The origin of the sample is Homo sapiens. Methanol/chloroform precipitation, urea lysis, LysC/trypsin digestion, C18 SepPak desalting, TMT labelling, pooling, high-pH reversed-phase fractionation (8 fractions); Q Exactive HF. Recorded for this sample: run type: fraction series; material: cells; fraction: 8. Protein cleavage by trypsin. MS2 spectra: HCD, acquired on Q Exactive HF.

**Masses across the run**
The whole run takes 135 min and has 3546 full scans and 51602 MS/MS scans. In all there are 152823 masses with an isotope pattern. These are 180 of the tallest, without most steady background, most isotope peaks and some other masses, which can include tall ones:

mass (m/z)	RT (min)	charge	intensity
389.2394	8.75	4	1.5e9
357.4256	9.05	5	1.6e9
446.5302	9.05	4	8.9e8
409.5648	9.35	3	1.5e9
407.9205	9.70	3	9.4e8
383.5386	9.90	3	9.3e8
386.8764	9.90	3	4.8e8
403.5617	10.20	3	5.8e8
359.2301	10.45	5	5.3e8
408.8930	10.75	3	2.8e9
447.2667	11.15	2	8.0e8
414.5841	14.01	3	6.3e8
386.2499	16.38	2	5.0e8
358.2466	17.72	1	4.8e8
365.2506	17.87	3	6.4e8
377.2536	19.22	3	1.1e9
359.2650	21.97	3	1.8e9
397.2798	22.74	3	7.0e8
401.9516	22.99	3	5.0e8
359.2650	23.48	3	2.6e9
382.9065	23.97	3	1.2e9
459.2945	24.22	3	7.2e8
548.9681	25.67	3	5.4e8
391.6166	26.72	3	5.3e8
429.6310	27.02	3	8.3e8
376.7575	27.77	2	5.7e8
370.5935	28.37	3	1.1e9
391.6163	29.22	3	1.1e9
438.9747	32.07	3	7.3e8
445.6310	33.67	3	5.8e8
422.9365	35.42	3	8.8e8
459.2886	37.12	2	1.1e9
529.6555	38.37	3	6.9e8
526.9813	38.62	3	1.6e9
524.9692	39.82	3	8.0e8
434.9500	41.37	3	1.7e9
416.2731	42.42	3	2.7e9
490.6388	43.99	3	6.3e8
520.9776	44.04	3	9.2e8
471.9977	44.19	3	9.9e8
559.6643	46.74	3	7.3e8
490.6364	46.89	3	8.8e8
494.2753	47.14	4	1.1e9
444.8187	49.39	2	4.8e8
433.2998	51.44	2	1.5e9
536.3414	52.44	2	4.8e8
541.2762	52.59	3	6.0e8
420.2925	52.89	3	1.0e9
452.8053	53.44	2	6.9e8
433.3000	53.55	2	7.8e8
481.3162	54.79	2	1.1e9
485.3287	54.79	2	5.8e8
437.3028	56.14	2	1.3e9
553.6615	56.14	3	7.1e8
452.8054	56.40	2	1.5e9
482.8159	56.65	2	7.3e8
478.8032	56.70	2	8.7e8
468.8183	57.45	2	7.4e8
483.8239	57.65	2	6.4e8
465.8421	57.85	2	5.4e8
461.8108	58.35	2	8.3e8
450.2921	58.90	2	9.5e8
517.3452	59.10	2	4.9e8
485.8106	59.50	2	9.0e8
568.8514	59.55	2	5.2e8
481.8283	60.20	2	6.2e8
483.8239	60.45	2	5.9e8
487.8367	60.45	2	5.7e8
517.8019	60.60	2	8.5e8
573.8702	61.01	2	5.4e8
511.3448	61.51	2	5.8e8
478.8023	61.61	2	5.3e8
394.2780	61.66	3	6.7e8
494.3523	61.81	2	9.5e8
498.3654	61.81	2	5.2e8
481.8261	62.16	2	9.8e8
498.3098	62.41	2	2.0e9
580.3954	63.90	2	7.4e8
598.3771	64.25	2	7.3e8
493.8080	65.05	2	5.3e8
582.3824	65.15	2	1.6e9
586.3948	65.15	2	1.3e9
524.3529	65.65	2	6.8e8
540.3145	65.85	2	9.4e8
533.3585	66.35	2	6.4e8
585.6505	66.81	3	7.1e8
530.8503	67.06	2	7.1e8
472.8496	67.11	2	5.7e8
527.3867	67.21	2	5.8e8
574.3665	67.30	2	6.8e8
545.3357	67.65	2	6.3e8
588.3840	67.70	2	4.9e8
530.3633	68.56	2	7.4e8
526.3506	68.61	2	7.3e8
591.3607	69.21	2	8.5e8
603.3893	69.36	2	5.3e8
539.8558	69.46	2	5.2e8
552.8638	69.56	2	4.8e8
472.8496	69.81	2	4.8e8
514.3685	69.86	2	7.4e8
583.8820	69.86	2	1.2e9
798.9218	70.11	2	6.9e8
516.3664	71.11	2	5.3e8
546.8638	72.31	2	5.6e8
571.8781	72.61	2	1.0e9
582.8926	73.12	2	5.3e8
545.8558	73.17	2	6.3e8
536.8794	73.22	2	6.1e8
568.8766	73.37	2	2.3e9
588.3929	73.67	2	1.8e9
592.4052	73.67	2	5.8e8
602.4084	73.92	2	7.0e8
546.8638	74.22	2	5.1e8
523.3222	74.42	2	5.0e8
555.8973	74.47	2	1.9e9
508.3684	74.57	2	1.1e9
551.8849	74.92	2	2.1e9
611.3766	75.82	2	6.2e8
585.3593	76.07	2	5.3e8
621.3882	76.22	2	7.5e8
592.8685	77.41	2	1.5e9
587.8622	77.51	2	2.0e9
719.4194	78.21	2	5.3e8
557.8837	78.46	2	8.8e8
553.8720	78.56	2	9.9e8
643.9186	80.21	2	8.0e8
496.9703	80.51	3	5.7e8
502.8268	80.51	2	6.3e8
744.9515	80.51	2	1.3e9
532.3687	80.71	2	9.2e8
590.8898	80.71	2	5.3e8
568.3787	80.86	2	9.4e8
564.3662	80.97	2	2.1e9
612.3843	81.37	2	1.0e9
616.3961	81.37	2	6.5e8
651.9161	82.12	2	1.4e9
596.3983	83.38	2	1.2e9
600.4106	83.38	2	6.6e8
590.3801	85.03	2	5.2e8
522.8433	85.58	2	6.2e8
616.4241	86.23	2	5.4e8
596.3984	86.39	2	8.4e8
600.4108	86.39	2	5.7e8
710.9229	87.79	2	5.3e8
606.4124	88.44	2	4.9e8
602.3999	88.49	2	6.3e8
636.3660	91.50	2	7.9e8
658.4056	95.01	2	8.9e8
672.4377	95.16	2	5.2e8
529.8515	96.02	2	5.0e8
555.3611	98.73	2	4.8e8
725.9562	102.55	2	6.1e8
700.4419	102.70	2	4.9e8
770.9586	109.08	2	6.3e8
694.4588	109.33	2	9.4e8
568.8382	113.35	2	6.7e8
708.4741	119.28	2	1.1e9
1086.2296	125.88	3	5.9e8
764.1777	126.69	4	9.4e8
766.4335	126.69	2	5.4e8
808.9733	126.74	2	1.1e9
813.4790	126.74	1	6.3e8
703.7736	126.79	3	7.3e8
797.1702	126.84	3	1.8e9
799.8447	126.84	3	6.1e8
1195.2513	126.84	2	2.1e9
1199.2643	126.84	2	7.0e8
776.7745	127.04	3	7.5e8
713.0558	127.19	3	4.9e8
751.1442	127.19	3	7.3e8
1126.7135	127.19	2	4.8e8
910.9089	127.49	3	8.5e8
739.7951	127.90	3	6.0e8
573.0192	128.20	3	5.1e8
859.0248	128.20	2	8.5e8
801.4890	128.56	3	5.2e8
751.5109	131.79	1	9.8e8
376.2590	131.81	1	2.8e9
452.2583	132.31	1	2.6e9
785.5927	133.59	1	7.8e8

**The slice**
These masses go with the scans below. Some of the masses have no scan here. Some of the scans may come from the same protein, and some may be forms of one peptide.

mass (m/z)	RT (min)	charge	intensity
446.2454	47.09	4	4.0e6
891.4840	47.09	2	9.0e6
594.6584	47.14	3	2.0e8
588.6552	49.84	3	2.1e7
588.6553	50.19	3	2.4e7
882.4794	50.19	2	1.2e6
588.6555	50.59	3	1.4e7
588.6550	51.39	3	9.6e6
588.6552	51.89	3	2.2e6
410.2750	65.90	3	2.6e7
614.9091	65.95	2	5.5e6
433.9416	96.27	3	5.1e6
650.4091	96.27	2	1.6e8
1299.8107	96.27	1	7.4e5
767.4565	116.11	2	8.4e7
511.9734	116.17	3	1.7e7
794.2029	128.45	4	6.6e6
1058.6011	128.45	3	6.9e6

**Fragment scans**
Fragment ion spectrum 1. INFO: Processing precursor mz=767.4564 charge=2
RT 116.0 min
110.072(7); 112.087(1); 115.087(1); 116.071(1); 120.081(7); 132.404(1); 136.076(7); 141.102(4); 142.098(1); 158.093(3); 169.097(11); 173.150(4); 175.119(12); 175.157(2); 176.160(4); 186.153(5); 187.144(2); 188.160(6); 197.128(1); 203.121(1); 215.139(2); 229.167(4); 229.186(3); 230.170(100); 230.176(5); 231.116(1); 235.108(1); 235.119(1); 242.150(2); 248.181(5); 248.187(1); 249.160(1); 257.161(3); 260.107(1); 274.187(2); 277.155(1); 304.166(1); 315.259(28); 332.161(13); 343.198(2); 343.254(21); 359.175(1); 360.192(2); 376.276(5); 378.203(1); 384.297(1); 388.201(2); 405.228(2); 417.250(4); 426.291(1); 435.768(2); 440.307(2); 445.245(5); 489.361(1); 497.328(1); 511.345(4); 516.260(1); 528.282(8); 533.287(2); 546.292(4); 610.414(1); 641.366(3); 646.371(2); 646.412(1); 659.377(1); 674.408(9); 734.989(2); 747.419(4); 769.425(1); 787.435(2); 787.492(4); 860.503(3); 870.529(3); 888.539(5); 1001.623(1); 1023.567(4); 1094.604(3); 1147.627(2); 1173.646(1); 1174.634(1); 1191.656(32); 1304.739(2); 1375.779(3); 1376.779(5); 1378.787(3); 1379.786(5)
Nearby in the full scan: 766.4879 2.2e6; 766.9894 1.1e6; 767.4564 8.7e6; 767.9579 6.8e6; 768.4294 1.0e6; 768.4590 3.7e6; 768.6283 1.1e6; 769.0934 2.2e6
Proposed peptide: (+229.16)-LPAYLTIQMVR
Chance of being right: 99%
Alternatives: n/a
Interpreted peaks: 112.087 is Imm-R-NH3 | 136.076 is Imm-Y | 158.093 is y(1)-NH3 | 175.119 is y(1) | 230.170 is tag ion | 257.161 is y(2)-NH3 | 274.187 is y(2) | 315.259 is a(1) | 332.161 is internal-PAY | 343.198 is internal-TIQ | 343.254 is b(1) | 359.175 is internal-QMV | 360.192 is internal-YLT-H2O | 378.203 is internal-YLT | 388.201 is y(3)-NH3 | 405.228 is y(3) | 440.307 is b(2) | 445.245 is internal-PAYL | 511.345 is b(3) | 516.260 is y(4)-NH3 | 533.287 is y(4) | 546.292 is internal-PAYLT | 646.371 is y(5) | 646.412 is a(4) | 659.377 is internal-PAYLTI | 674.408 is b(4) | 747.419 is y(6) | 787.492 is b(5) | 860.503 is y(7) | 870.529 is b(6)-H2O | 888.539 is b(6) | 1001.623 is b(7) | 1023.567 is y(8) | 1094.604 is y(9) | 1173.646 is y(10)-H2O | 1174.634 is y(10)-NH3 | 1191.656 is y(10)

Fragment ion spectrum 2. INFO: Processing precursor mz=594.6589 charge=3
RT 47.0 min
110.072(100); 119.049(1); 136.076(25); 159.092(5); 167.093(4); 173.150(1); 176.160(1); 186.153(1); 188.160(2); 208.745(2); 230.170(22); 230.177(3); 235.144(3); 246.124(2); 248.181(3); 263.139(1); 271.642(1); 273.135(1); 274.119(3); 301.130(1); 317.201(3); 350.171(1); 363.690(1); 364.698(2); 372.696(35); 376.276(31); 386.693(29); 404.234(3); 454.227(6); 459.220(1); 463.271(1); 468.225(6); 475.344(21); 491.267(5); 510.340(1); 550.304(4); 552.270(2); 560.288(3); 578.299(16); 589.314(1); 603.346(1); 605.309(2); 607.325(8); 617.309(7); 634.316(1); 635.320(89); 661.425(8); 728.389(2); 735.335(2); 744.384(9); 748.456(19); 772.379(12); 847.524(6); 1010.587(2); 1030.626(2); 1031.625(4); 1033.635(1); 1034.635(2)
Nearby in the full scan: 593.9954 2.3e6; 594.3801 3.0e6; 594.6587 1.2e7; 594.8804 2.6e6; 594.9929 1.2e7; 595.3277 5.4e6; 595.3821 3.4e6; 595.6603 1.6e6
Proposed peptide: (+229.16)-SSSSGHYVSWVK(+229.16)
Chance of being right: 99%
Alternatives: n/a
Interpreted peaks: 110.072 is Imm-H | 136.076 is Imm-Y | 159.092 is Imm-W | 230.170 is tag ion | 235.144 is internal-YV-CO | 246.124 is internal-SW-CO | 263.139 is internal-YV | 273.135 is internal-HY-CO | 274.119 is internal-SW | 301.130 is internal-HY | 317.201 is b(1) | 350.171 is internal-YVS | 376.276 is y(1) | 386.693 is b(6)^2 | 404.234 is b(2) | 459.220 is b(7)-H2O^2 | 463.271 is a(3) | 468.225 is b(7)^2 | 475.344 is y(2) | 491.267 is b(3) | 550.304 is a(4) | 552.270 is b(9)-H2O^2 | 560.288 is b(4)-H2O | 578.299 is b(4) | 607.325 is a(5) | 617.309 is b(5)-H2O | 635.320 is b(5) | 661.425 is y(3) | 744.384 is a(6) | 748.456 is y(4) | 772.379 is b(6) | 847.524 is y(5) | 1010.587 is y(6)

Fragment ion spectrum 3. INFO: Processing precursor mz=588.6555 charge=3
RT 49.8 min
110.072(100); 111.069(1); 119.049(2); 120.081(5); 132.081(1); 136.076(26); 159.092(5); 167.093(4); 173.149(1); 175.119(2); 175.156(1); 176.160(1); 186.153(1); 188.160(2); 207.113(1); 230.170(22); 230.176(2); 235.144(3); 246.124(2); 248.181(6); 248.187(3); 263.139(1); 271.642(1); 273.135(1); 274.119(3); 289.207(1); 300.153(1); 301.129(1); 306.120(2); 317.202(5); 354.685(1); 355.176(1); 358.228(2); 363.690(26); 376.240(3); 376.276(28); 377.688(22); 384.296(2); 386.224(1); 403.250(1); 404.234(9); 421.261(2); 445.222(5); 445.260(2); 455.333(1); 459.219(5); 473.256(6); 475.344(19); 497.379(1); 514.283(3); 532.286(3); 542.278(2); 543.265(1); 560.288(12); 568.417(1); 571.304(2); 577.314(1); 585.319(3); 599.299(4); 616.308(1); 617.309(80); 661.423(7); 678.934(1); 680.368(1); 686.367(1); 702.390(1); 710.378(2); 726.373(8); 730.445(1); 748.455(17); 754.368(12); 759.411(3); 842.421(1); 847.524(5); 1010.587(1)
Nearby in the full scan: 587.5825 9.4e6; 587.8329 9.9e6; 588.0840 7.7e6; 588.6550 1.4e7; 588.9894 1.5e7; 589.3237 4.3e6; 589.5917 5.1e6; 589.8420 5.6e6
Proposed peptide: (+229.16)-SSS(-18.01)SGHYVSWVK(+229.16)
Chance of being right: 45%
Alternatives: (+229.16)-SSSS(-18.01)GHYVSWVK(+229.16) (40%)
Positional isomers that this scan does not fully resolve.
Interpreted peaks for the first candidate: 110.072 is Imm-H | 136.076 is Imm-Y | 159.092 is Imm-W | 230.170 is tag ion | 235.144 is internal-YV-CO | 246.124 is internal-SW-CO | 263.139 is internal-YV | 273.135 is internal-HY-CO | 274.119 is internal-SW | 289.207 is a(1) | 301.129 is internal-HY | 317.202 is b(1) | 376.240 is a(2) | 376.276 is y(1) | 377.688 is b(6)^2 | 386.224 is b(2)-H2O | 404.234 is b(2) | 445.260 is a(3) | 459.219 is b(7)^2 | 473.256 is b(3) | 475.344 is y(2) | 542.278 is b(4)-H2O | 543.265 is b(9)-H2O^2 | 560.288 is b(4) | 599.299 is b(5)-H2O | 617.309 is b(5) | 661.423 is y(3) | 726.373 is a(6) | 730.445 is y(4)-H2O | 748.455 is y(4) | 754.368 is b(6) | 847.524 is y(5) | 1010.587 is y(6)

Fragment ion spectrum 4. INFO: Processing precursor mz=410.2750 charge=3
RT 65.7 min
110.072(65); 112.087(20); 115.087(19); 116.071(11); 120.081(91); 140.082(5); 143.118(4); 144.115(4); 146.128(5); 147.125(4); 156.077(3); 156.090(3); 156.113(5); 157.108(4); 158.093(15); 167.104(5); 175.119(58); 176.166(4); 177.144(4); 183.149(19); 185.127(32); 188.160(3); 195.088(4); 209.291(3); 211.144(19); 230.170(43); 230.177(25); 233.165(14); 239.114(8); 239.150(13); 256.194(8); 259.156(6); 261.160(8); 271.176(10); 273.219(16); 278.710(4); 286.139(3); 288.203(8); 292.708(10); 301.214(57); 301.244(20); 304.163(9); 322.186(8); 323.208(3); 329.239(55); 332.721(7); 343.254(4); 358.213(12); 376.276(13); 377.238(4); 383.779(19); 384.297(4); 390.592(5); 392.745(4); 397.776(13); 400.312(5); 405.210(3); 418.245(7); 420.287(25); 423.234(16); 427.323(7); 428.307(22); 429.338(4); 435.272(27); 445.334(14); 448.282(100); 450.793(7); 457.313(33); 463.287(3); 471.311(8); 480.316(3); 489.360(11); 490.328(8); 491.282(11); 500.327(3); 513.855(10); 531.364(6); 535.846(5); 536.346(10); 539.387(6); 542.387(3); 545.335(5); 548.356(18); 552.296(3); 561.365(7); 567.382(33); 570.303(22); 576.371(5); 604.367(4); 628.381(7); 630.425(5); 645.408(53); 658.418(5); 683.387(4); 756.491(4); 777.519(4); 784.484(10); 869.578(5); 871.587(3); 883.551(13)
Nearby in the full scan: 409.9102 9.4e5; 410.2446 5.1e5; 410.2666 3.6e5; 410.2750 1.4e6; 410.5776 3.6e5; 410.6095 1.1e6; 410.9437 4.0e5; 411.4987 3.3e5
Proposed peptide: (+229.16)-VVRPLFLR
Chance of being right: 99%
Alternatives: n/a
Interpreted peaks: 112.087 is Imm-R-NH3 | 120.081 is Imm-F | 157.108 is y(1)-H2O | 158.093 is y(1)-NH3 | 175.119 is y(1) | 230.170 is tag ion | 271.176 is y(2)-NH3 | 288.203 is y(2) | 292.708 is b(3)^2 | 301.244 is a(1) | 323.208 is y(5)^2 | 329.239 is b(1) | 332.721 is b(4)-NH3^2 | 358.213 is internal-PLF | 392.745 is y(6)-NH3^2 | 397.776 is b(5)^2 | 400.312 is a(2) | 418.245 is y(3)-NH3 | 428.307 is b(2) | 435.272 is y(3) | 450.793 is y(7)^2 | 471.311 is b(6)^2 | 548.356 is y(4) | 567.382 is b(3)-NH3 | 628.381 is y(5)-NH3 | 645.408 is y(5) | 777.519 is b(5)-NH3 | 784.484 is y(6)-NH3 | 883.551 is y(7)-NH3

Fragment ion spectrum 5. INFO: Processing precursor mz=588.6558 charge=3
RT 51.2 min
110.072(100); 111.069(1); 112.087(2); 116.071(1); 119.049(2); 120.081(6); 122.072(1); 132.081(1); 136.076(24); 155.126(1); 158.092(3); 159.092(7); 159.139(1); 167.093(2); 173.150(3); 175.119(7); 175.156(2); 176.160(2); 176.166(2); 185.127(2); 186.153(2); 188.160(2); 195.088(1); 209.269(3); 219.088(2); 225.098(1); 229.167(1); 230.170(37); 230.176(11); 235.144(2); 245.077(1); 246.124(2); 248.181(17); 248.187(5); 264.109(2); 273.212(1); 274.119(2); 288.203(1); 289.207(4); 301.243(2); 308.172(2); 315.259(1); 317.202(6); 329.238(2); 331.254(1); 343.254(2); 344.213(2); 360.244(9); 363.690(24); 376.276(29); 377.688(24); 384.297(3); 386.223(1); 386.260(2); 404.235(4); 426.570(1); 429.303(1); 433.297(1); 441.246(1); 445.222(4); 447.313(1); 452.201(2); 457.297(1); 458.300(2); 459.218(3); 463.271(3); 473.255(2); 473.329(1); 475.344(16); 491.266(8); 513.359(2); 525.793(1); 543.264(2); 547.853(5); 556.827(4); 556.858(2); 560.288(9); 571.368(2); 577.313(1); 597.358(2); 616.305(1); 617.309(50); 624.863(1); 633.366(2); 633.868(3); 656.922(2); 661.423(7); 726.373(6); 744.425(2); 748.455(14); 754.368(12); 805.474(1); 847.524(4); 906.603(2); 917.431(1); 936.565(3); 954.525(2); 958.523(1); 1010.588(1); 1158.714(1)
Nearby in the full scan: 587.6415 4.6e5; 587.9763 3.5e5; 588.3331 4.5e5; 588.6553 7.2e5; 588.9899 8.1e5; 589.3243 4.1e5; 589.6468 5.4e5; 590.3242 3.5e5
Relative to scan 2, this peptide measures about 18.01 Da lighter. Recurring here: that scan's b(2), b(3), y(1), y(2), y(3), y(4), y(5) and y(6). Moved by the same mass, divided by the ion's charge: that scan's b(4) to 560.288, b(5) to 617.309, b(6) to 754.368, b(6)^2 to 377.688, b(7)^2 to 459.218.
Proposed peptide: (+229.16)-SSSS(-18.01)GHYVSWVK(+229.16)
Chance of being right: 85%
Alternatives: n/a
Interpreted peaks: 110.072 is Imm-H | 136.076 is Imm-Y | 159.092 is Imm-W | 167.093 is internal-GH-CO | 195.088 is internal-GH | 230.170 is tag ion | 246.124 is internal-SW-CO | 264.109 is internal-S(-18.01)GH | 274.119 is internal-SW | 289.207 is a(1) | 317.202 is b(1) | 376.276 is y(1) | 377.688 is b(6)^2 | 386.223 is b(2)-H2O | 404.235 is b(2) | 459.218 is b(7)^2 | 463.271 is a(3) | 473.255 is b(3)-H2O | 475.344 is y(2) | 491.266 is b(3) | 543.264 is b(9)-H2O^2 | 560.288 is b(4) | 617.309 is b(5) | 661.423 is y(3) | 726.373 is a(6) | 748.455 is y(4) | 754.368 is b(6) | 847.524 is y(5) | 917.431 is b(7) | 1010.588 is y(6)

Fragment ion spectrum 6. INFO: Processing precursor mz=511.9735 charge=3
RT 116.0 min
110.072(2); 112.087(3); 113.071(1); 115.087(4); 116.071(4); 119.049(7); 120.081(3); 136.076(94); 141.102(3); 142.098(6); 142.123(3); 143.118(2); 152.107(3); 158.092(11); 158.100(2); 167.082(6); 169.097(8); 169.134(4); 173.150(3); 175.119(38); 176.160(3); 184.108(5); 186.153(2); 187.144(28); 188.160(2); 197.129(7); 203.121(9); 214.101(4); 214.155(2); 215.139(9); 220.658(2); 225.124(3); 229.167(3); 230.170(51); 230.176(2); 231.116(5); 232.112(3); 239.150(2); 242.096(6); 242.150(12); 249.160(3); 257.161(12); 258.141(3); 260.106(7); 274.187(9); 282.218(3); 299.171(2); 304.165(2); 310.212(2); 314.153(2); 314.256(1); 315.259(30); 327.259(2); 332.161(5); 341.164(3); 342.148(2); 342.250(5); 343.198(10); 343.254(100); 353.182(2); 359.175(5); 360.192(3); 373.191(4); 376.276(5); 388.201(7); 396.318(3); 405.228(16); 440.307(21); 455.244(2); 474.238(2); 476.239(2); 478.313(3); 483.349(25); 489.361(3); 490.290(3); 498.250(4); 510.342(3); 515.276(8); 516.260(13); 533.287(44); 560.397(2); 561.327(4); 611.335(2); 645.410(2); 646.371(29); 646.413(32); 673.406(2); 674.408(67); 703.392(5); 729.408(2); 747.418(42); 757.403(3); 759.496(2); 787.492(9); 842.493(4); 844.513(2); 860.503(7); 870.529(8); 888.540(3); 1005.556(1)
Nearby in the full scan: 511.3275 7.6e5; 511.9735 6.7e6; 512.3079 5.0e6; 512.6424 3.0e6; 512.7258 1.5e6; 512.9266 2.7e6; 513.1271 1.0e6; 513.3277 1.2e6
The same neutral mass as scan 1, in a different charge state and at about the same time. The peaks in common include that scan's b(6), y(1), y(2), y(3), y(4), y(5), y(6) and y(7).
Proposed peptide: (+229.16)-LPAYLTIQMVR
Chance of being right: 99%
Alternatives: n/a
Interpreted peaks: 112.087 is Imm-R-NH3 | 136.076 is Imm-Y | 141.102 is internal-PA-CO | 158.092 is y(1)-NH3 | 169.097 is internal-PA | 175.119 is y(1) | 187.144 is internal-LT-CO | 197.129 is internal-LT-H2O | 203.121 is internal-MV-CO | 214.155 is internal-IQ-CO | 215.139 is internal-LT | 230.170 is tag ion | 231.116 is internal-MV | 232.112 is internal-QM-CO | 242.150 is internal-IQ | 257.161 is y(2)-NH3 | 260.106 is internal-QM | 274.187 is y(2) | 315.259 is a(1) | 332.161 is internal-PAY | 343.198 is internal-TIQ | 343.254 is b(1) | 359.175 is internal-QMV | 373.191 is internal-IQM | 388.201 is y(3)-NH3 | 405.228 is y(3) | 440.307 is b(2) | 474.238 is internal-TIQM | 483.349 is a(3) | 515.276 is y(4)-H2O | 516.260 is y(4)-NH3 | 533.287 is y(4) | 646.371 is y(5) | 646.413 is a(4) | 674.408 is b(4) | 729.408 is y(6)-H2O | 747.418 is y(6) | 759.496 is a(5) | 787.492 is b(5) | 842.493 is y(7)-H2O | 860.503 is y(7) | 870.529 is b(6)-H2O | 888.540 is b(6) | 1005.556 is y(8)-H2O

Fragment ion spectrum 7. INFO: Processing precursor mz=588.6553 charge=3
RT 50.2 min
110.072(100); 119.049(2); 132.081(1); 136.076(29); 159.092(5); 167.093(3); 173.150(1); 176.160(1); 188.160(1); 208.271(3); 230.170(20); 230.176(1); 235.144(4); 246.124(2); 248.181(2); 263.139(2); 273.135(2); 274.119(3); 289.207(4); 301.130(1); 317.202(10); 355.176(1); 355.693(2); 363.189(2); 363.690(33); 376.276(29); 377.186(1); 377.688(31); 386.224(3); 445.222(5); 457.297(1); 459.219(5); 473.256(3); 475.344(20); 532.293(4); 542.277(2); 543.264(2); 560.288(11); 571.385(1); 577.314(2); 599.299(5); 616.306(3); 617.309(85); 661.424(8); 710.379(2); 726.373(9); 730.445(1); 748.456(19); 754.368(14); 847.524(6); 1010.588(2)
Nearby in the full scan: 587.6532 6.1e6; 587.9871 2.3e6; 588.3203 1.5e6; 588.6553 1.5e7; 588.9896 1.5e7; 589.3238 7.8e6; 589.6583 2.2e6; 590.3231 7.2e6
Proposed peptide: (+229.16)-SS(-18.01)SSGHYVSWVK(+229.16)
Chance of being right: 40%
Alternatives: (+229.16)-SSS(-18.01)SGHYVSWVK(+229.16) (25%); (+229.16)-SSSS(-18.01)GHYVSWVK(+229.16) (25%)
Positional isomers that this scan does not fully resolve.
Interpreted peaks for the first candidate: 110.072 is Imm-H | 136.076 is Imm-Y | 159.092 is Imm-W | 230.170 is tag ion | 235.144 is internal-YV-CO | 246.124 is internal-SW-CO | 263.139 is internal-YV | 273.135 is internal-HY-CO | 274.119 is internal-SW | 289.207 is a(1) | 301.130 is internal-HY | 317.202 is b(1) | 376.276 is y(1) | 377.688 is b(6)^2 | 386.224 is b(2) | 459.219 is b(7)^2 | 473.256 is b(3) | 475.344 is y(2) | 532.293 is a(4) | 542.277 is b(4)-H2O | 543.264 is b(9)-H2O^2 | 560.288 is b(4) | 599.299 is b(5)-H2O | 617.309 is b(5) | 661.424 is y(3) | 726.373 is a(6) | 730.445 is y(4)-H2O | 748.456 is y(4) | 754.368 is b(6) | 847.524 is y(5) | 1010.588 is y(6)

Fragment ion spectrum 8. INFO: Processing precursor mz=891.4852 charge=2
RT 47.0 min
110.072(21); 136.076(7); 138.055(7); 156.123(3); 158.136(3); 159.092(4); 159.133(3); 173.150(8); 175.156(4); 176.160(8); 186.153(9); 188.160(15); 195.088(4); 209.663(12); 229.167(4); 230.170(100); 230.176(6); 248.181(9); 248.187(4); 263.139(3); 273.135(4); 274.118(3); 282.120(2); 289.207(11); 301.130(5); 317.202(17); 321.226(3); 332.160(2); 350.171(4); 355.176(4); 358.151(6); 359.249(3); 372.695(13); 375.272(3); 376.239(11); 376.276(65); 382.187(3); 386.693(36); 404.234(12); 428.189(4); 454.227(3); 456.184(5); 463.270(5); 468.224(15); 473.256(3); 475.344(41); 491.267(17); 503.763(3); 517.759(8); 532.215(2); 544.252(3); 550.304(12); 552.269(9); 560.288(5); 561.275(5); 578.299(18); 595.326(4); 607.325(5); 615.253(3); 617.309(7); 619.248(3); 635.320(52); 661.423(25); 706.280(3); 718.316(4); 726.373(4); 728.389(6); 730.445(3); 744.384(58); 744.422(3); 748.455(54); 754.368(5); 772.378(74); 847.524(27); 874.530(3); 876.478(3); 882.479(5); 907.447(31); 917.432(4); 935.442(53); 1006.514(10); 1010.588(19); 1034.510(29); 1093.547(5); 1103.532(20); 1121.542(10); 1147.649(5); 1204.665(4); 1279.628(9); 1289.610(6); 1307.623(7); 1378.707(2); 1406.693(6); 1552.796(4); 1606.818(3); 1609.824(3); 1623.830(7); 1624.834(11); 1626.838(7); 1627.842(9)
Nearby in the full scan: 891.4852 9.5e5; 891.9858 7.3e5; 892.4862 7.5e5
Same neutral mass as scan 2, at another charge and at about the same time. The peaks in common include that scan's b(6)^2, b(7)^2, y(1), y(2), y(3), y(4), y(5) and y(6).
Proposed peptide: (+229.16)-SSSSGHYVSWVK(+229.16)
Chance of being right: 99%
Alternatives: n/a
Interpreted peaks: 110.072 is Imm-H | 136.076 is Imm-Y | 159.092 is Imm-W | 195.088 is internal-GH | 230.170 is tag ion | 263.139 is internal-YV | 273.135 is internal-HY-CO | 274.118 is internal-SW | 282.120 is internal-SGH | 289.207 is a(1) | 301.130 is internal-HY | 317.202 is b(1) | 332.160 is internal-YVS-H2O | 350.171 is internal-YVS | 358.151 is internal-GHY | 359.249 is y(1)-NH3 | 376.239 is a(2) | 376.276 is y(1) | 386.693 is b(6)^2 | 404.234 is b(2) | 463.270 is a(3) | 468.224 is b(7)^2 | 473.256 is b(3)-H2O | 475.344 is y(2) | 491.267 is b(3) | 517.759 is b(8)^2 | 550.304 is a(4) | 552.269 is b(9)-H2O^2 | 560.288 is b(4)-H2O | 561.275 is b(9)^2 | 578.299 is b(4) | 607.325 is a(5) | 617.309 is b(5)-H2O | 635.320 is b(5) | 661.423 is y(3) | 730.445 is y(4)-H2O | 744.384 is a(6) | 748.455 is y(4) | 754.368 is b(6)-H2O | 772.378 is b(6) | 847.524 is y(5) | 882.479 is p-H2O^2 | 907.447 is a(7) | 917.432 is b(7)-H2O | 935.442 is b(7) | 1006.514 is a(8) | 1010.588 is y(6) | 1034.510 is b(8) | 1093.547 is a(9) | 1103.532 is b(9)-H2O | 1121.542 is b(9) | 1147.649 is y(7) | 1204.665 is y(8) | 1279.628 is a(10) | 1289.610 is b(10)-H2O | 1307.623 is b(10) | 1406.693 is b(11)

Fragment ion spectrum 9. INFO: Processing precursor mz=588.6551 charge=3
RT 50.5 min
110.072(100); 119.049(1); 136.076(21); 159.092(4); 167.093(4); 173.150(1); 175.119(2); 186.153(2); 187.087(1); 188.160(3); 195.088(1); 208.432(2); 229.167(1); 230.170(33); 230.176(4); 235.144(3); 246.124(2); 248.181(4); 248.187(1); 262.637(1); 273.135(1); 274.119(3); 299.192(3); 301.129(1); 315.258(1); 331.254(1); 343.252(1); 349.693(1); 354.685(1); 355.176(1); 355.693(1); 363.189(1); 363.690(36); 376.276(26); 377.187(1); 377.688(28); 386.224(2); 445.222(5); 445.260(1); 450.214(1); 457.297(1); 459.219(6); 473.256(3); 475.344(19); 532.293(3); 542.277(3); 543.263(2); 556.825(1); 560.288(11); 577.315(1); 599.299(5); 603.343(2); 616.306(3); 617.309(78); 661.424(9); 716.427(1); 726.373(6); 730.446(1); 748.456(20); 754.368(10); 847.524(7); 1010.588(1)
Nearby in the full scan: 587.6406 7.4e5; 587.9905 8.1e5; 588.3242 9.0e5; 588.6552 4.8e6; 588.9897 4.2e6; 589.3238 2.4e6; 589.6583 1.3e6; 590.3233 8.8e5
Same precursor as scan 5. A modification may sit on another residue here, which would move the fragments between the two sites. The peaks in common include that scan's b(6)^2, b(7)^2, y(1), y(2), y(3), y(4), y(5) and y(6).
Proposed peptide: (+229.16)-S(-18.01)SSSGHYVSWVK(+229.16)
Chance of being right: 55%
Alternatives: (+229.16)-SS(-18.01)SSGHYVSWVK(+229.16) (15%); (+229.16)-SSS(-18.01)SGHYVSWVK(+229.16) (10%); (+229.16)-SSSS(-18.01)GHYVSWVK(+229.16) (10%)
Positional isomers that this scan does not fully resolve.
Interpreted peaks for the first candidate: 110.072 is Imm-H | 136.076 is Imm-Y | 159.092 is Imm-W | 167.093 is internal-GH-CO | 195.088 is internal-GH | 230.170 is tag ion | 246.124 is internal-SW-CO | 273.135 is internal-HY-CO | 274.119 is internal-SW | 299.192 is b(1) | 301.129 is internal-HY | 376.276 is y(1) | 377.688 is b(6)^2 | 386.224 is b(2) | 445.260 is a(3) | 450.214 is b(7)-H2O^2 | 459.219 is b(7)^2 | 473.256 is b(3) | 475.344 is y(2) | 532.293 is a(4) | 542.277 is b(4)-H2O | 543.263 is b(9)-H2O^2 | 560.288 is b(4) | 599.299 is b(5)-H2O | 617.309 is b(5) | 661.424 is y(3) | 726.373 is a(6) | 730.446 is y(4)-H2O | 748.456 is y(4) | 754.368 is b(6) | 847.524 is y(5) | 1010.588 is y(6)

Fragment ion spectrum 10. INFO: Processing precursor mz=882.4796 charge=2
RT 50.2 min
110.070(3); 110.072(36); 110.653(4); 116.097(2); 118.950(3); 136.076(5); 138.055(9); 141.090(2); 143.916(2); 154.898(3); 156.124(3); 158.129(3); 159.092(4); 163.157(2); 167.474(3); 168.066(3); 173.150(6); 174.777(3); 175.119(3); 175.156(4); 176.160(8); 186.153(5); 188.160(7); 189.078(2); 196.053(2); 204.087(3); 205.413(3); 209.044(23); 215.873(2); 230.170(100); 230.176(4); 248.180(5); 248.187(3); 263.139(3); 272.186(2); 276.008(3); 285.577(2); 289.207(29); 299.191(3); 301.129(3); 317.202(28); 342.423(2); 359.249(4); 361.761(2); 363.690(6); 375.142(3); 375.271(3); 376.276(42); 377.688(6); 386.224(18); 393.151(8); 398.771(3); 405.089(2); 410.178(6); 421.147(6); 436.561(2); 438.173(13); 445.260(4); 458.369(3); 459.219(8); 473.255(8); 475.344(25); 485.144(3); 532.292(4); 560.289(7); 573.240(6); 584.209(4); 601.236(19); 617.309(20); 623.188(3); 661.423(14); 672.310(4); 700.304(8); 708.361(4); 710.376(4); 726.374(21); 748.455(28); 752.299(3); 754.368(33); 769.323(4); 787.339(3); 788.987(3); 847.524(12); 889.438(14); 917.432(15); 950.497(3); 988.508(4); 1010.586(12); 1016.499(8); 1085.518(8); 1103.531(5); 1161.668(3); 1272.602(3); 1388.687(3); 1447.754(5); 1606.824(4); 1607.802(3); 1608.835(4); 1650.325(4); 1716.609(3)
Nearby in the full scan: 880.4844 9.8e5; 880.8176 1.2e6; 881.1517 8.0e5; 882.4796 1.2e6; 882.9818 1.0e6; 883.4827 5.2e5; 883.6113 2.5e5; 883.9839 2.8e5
Proposed peptide: (+229.16)-SS(-18.01)SSGHYVSWVK(+229.16)
Chance of being right: 35%
Alternatives: (+229.16)-SSSS(-18.01)GHYVSWVK(+229.16) (30%); (+229.16)-SSS(-18.01)SGHYVSWVK(+229.16) (25%)
Positional isomers that this scan does not fully resolve.
Interpreted peaks for the first candidate: 110.072 is Imm-H | 136.076 is Imm-Y | 159.092 is Imm-W | 230.170 is tag ion | 263.139 is internal-YV | 289.207 is a(1) | 301.129 is internal-HY | 317.202 is b(1) | 359.249 is y(1)-NH3 | 376.276 is y(1) | 377.688 is b(6)^2 | 386.224 is b(2) | 445.260 is a(3) | 459.219 is b(7)^2 | 473.255 is b(3) | 475.344 is y(2) | 532.292 is a(4) | 560.289 is b(4) | 617.309 is b(5) | 661.423 is y(3) | 726.374 is a(6) | 748.455 is y(4) | 754.368 is b(6) | 847.524 is y(5) | 889.438 is a(7) | 917.432 is b(7) | 988.508 is a(8) | 1010.586 is y(6) | 1016.499 is b(8) | 1085.518 is b(9)-H2O | 1103.531 is b(9) | 1388.687 is b(11) | 1447.754 is y(11)

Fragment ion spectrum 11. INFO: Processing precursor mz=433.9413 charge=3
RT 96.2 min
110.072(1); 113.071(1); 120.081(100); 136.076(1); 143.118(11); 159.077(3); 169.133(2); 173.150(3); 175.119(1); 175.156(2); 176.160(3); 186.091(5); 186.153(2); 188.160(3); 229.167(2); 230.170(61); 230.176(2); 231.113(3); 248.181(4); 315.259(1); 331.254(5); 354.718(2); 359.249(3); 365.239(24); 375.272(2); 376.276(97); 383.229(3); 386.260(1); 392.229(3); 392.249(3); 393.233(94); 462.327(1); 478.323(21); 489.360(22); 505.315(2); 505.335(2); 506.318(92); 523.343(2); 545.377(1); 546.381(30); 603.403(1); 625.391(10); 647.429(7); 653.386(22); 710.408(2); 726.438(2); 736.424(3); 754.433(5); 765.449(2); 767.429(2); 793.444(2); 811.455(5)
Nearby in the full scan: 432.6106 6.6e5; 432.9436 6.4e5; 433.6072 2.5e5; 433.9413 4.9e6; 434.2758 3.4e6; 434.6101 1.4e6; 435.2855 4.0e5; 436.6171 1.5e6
Proposed peptide: (+229.16)-YLFTGLK(+229.16)
Chance of being right: 99%
Alternatives: n/a
Interpreted peaks: 120.081 is Imm-F | 136.076 is Imm-Y | 159.077 is internal-TG | 230.170 is tag ion | 359.249 is y(1)-NH3 | 365.239 is a(1) | 376.276 is y(1) | 393.233 is b(1) | 478.323 is a(2) | 489.360 is y(2) | 506.318 is b(2) | 546.381 is y(3) | 625.391 is a(3) | 647.429 is y(4) | 653.386 is b(3) | 726.438 is a(4) | 736.424 is b(4)-H2O | 754.433 is b(4) | 793.444 is b(5)-H2O | 811.455 is b(5)

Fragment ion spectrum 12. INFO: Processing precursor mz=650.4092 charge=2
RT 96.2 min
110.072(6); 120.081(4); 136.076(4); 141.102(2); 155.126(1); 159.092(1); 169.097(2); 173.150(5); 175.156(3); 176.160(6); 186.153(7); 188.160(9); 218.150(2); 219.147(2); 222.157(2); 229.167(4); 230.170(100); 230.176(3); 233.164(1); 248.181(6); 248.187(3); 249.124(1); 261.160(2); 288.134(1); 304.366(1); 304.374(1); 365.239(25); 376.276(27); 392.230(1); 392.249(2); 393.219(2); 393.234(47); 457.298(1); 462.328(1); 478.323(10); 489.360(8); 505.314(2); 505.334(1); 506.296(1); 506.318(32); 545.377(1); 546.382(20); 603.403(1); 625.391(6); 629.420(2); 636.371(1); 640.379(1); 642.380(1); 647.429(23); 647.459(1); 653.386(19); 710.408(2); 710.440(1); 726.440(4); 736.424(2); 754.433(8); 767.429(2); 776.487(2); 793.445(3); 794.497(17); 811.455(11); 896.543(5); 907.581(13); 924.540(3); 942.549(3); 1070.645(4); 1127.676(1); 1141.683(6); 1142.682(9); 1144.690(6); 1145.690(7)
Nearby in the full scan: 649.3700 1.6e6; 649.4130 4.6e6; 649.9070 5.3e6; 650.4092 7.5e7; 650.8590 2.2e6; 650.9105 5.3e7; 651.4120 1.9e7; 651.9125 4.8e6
The same neutral mass as scan 11, in a different charge state and at about the same time. Shared peaks include scan 11's b(2), b(3), b(4), b(5), y(1), y(2), y(3) and y(4).
Proposed peptide: (+229.16)-YLFTGLK(+229.16)
Chance of being right: 99%
Alternatives: n/a
Interpreted peaks: 120.081 is Imm-F | 136.076 is Imm-Y | 230.170 is tag ion | 233.164 is internal-LF-CO | 249.124 is internal-FT | 261.160 is internal-LF | 365.239 is a(1) | 376.276 is y(1) | 393.234 is b(1) | 478.323 is a(2) | 489.360 is y(2) | 506.318 is b(2) | 546.382 is y(3) | 625.391 is a(3) | 629.420 is y(4)-H2O | 647.429 is y(4) | 653.386 is b(3) | 726.440 is a(4) | 736.424 is b(4)-H2O | 754.433 is b(4) | 776.487 is y(5)-H2O | 793.445 is b(5)-H2O | 794.497 is y(5) | 811.455 is b(5) | 896.543 is a(6) | 907.581 is y(6) | 924.540 is b(6)

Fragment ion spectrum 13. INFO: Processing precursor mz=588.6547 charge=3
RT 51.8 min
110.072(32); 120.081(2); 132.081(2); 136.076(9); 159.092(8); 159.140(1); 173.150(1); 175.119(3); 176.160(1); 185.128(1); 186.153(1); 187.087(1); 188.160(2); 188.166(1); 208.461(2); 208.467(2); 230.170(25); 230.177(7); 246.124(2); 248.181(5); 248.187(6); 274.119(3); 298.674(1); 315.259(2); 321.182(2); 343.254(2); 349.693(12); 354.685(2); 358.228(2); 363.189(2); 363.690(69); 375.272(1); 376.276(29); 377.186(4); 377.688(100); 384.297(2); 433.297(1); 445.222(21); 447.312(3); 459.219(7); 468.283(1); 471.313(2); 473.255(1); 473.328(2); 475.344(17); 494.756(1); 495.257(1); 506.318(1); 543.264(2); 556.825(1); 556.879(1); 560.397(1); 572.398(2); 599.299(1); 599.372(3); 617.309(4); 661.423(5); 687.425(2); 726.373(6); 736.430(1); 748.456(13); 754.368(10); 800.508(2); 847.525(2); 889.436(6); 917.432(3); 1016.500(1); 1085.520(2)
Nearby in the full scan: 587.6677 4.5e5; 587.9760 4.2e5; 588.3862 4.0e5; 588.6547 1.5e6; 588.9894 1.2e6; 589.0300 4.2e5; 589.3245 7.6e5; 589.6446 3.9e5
Proposed peptide: (+229.16)-S(-18.01)SSSGHYVSWVK(+229.16)
Chance of being right: 25%
Alternatives: (+229.16)-SS(-18.01)SSGHYVSWVK(+229.16) (25%); (+229.16)-SSS(-18.01)SGHYVSWVK(+229.16) (20%); (+229.16)-SSSS(-18.01)GHYVSWVK(+229.16) (20%)
Positional isomers that this scan does not fully resolve.
Interpreted peaks for the first candidate: 110.072 is Imm-H | 136.076 is Imm-Y | 159.092 is Imm-W | 230.170 is tag ion | 246.124 is internal-SW-CO | 274.119 is internal-SW | 358.228 is a(2) | 376.276 is y(1) | 377.688 is b(6)^2 | 459.219 is b(7)^2 | 473.255 is b(3) | 475.344 is y(2) | 543.264 is b(9)-H2O^2 | 599.299 is b(5)-H2O | 617.309 is b(5) | 661.423 is y(3) | 726.373 is a(6) | 748.456 is y(4) | 754.368 is b(6) | 847.525 is y(5) | 889.436 is a(7) | 917.432 is b(7) | 1016.500 is b(8) | 1085.520 is b(9)-H2O

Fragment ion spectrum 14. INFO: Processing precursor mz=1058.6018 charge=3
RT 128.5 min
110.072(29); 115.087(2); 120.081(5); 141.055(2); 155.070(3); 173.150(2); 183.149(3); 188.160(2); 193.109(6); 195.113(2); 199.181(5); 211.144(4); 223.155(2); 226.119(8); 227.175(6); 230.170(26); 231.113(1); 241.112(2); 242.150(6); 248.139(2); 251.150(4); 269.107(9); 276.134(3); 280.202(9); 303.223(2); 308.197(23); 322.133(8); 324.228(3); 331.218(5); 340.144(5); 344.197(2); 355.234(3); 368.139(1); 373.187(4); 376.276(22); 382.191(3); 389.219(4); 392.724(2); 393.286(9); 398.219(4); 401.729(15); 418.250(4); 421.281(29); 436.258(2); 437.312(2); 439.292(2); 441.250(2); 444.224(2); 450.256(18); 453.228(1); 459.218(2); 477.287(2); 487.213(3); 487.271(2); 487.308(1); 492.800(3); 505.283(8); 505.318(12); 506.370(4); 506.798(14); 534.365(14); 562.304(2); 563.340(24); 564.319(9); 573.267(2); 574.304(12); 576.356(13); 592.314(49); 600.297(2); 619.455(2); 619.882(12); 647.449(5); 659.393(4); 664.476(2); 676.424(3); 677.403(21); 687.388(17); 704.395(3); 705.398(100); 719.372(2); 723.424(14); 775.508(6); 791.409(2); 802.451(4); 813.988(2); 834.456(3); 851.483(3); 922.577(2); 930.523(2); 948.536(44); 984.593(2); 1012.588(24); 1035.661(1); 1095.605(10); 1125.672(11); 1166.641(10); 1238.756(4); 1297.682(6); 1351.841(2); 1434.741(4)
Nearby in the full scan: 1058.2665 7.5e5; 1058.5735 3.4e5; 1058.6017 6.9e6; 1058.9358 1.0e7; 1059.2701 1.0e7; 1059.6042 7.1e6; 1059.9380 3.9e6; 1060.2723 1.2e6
Proposed peptide: (+229.16)-TSSSIPPIILLQFLHMAFPQFAEK(+229.16)
Chance of being right: 99%
Alternatives: n/a
Interpreted peaks: 110.072 is Imm-H | 120.081 is Imm-F | 183.149 is internal-IP-CO | 195.113 is internal-PP | 199.181 is internal-II-CO | 211.144 is internal-IP | 223.155 is internal-LH-CO | 226.119 is internal-PQ | 227.175 is internal-II | 230.170 is tag ion | 241.112 is internal-HM-CO | 242.150 is internal-LQ | 248.139 is internal-QF-CO | 251.150 is internal-LH | 269.107 is internal-HM | 276.134 is internal-QF | 303.223 is a(1) | 308.197 is internal-IPP | 324.228 is internal-PII | 331.218 is b(1) | 340.144 is internal-HMA | 355.234 is internal-LLQ | 373.187 is internal-FPQ | 376.276 is y(1) | 382.191 is internal-LHM | 389.219 is internal-LQF | 398.219 is internal-FLH | 418.250 is b(2) | 421.281 is internal-IPPI | 437.312 is internal-PIIL | 444.224 is internal-AFPQ | 453.228 is internal-LHMA | 477.287 is a(3) | 487.213 is internal-HMAF | 487.271 is b(3)-H2O | 487.308 is y(2)-H2O | 505.283 is b(3) | 505.318 is y(2) | 534.365 is internal-PPIIL | 564.319 is a(4) | 573.267 is internal-PQFAE | 574.304 is b(4)-H2O | 576.356 is y(3) | 592.314 is b(4) | 647.449 is internal-PPIILL | 677.403 is a(5) | 687.388 is b(5)-H2O | 705.398 is b(5) | 723.424 is y(4) | 802.451 is b(6) | 834.456 is y(5)-NH3 | 851.483 is y(5) | 930.523 is y(6)-H2O | 948.536 is y(6) | 984.593 is a(8) | 1012.588 is b(8) | 1095.605 is y(7) | 1125.672 is b(9) | 1166.641 is y(8) | 1238.756 is b(10) | 1297.682 is y(9) | 1351.841 is b(11) | 1434.741 is y(10)

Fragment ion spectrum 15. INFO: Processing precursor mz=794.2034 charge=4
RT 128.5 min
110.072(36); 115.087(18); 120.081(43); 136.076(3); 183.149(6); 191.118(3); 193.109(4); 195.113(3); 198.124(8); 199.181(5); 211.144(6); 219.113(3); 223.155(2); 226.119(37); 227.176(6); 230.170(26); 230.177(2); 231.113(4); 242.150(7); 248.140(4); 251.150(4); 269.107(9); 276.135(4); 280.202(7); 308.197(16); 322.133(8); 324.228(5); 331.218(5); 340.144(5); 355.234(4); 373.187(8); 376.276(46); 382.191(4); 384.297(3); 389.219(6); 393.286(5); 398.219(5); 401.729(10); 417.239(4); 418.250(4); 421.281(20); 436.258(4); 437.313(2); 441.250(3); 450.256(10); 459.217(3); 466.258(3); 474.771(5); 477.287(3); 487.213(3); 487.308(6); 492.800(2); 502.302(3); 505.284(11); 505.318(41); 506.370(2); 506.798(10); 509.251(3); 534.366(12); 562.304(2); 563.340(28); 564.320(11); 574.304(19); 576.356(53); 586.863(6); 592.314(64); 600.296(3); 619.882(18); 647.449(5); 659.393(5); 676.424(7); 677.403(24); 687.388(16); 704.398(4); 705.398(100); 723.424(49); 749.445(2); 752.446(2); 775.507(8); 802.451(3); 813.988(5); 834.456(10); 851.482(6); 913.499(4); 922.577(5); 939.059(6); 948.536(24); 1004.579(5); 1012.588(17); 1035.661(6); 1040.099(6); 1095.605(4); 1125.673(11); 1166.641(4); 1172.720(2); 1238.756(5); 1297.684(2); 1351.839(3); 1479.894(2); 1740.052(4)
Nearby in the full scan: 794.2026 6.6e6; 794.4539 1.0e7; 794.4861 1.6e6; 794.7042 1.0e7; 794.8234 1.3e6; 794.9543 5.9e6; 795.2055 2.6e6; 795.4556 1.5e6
Same neutral mass as scan 14, in a different charge state and at about the same time. The peaks in common include that scan's y(2), y(3), y(4), y(5), y(6), y(7), y(8) and y(9).
Proposed peptide: (+229.16)-TSSSIPPIILLQFLHMAFPQFAEK(+229.16)
Chance of being right: 99%
Alternatives: n/a
Interpreted peaks: 110.072 is Imm-H | 120.081 is Imm-F | 183.149 is internal-IP-CO | 191.118 is internal-AF-CO | 195.113 is internal-PP | 198.124 is internal-PQ-CO | 199.181 is internal-II-CO | 211.144 is internal-IP | 219.113 is internal-AF | 223.155 is internal-LH-CO | 226.119 is internal-PQ | 227.176 is internal-II | 230.170 is tag ion | 242.150 is internal-LQ | 248.140 is internal-QF-CO | 251.150 is internal-LH | 269.107 is internal-HM | 276.135 is internal-QF | 308.197 is internal-IPP | 324.228 is internal-PII | 331.218 is b(1) | 340.144 is internal-HMA | 355.234 is internal-LLQ | 373.187 is internal-FPQ | 376.276 is y(1) | 382.191 is internal-LHM | 389.219 is internal-LQF | 398.219 is internal-FLH | 417.239 is y(5)-H2O^2 | 418.250 is b(2) | 421.281 is internal-IPPI | 437.313 is internal-PIIL | 466.258 is y(6)-NH3^2 | 474.771 is y(6)^2 | 477.287 is a(3) | 487.213 is internal-HMAF | 487.308 is y(2)-H2O | 502.302 is internal-LLQF | 505.284 is b(3) | 505.318 is y(2) | 534.366 is internal-PPIIL | 564.320 is a(4) | 574.304 is b(4)-H2O | 576.356 is y(3) | 592.314 is b(4) | 647.449 is internal-PPIILL | 677.403 is a(5) | 687.388 is b(5)-H2O | 705.398 is b(5) | 723.424 is y(4) | 802.451 is b(6) | 834.456 is y(5)-NH3 | 851.482 is y(5) | 939.059 is b(15)^2 | 948.536 is y(6) | 1004.579 is b(16)^2 | 1012.588 is b(8) | 1040.099 is b(17)^2 | 1095.605 is y(7) | 1125.673 is b(9) | 1166.641 is y(8) | 1238.756 is b(10) | 1297.684 is y(9) | 1351.839 is b(11) | 1479.894 is b(12) | 1740.052 is b(14)

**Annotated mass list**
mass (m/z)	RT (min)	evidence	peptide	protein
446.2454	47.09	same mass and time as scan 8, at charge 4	(+229.16)-SSSSGHYVSWVK(+229.16)	USP14
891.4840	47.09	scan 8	(+229.16)-SSSSGHYVSWVK(+229.16)	USP14
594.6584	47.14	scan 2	(+229.16)-SSSSGHYVSWVK(+229.16)	USP14
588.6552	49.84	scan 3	(+229.16)-SSS(-18.01)SGHYVSWVK(+229.16) (site uncertain)	USP14
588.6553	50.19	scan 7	(+229.16)-SS(-18.01)SSGHYVSWVK(+229.16) (site uncertain)	USP14
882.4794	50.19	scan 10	(+229.16)-SS(-18.01)SSGHYVSWVK(+229.16) (site uncertain)	USP14
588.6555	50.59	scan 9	(+229.16)-S(-18.01)SSSGHYVSWVK(+229.16) (site uncertain)	USP14
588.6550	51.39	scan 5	(+229.16)-SSSS(-18.01)GHYVSWVK(+229.16)	USP14
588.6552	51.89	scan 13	(+229.16)-S(-18.01)SSSGHYVSWVK(+229.16) (site uncertain)	USP14
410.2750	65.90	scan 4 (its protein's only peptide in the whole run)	(+229.16)-VVRPLFLR	REEP6 (rests on one peptide)
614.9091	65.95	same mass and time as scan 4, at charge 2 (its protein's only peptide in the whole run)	(+229.16)-VVRPLFLR	REEP6 (rests on one peptide)
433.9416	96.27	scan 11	(+229.16)-YLFTGLK(+229.16)	USP14
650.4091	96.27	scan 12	(+229.16)-YLFTGLK(+229.16)	USP14
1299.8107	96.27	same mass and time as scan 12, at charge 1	(+229.16)-YLFTGLK(+229.16)	USP14
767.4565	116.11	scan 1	(+229.16)-LPAYLTIQMVR	USP14
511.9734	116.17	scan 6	(+229.16)-LPAYLTIQMVR	USP14
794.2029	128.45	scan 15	(+229.16)-TSSSIPPIILLQFLHMAFPQFAEK(+229.16)	USP14
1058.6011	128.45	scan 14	(+229.16)-TSSSIPPIILLQFLHMAFPQFAEK(+229.16)	USP14

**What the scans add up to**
- Scans 1, 2, 3, 5, 6, 7, 8, 9, 10, 11, 12, 13, 14 and 15: 4 peptides of Ubiquitin carboxyl-terminal hydrolase 14 (USP14, P54578). These scans cover residues 166-189, 285-291, 320-330 and 430-441 of its 494 residues.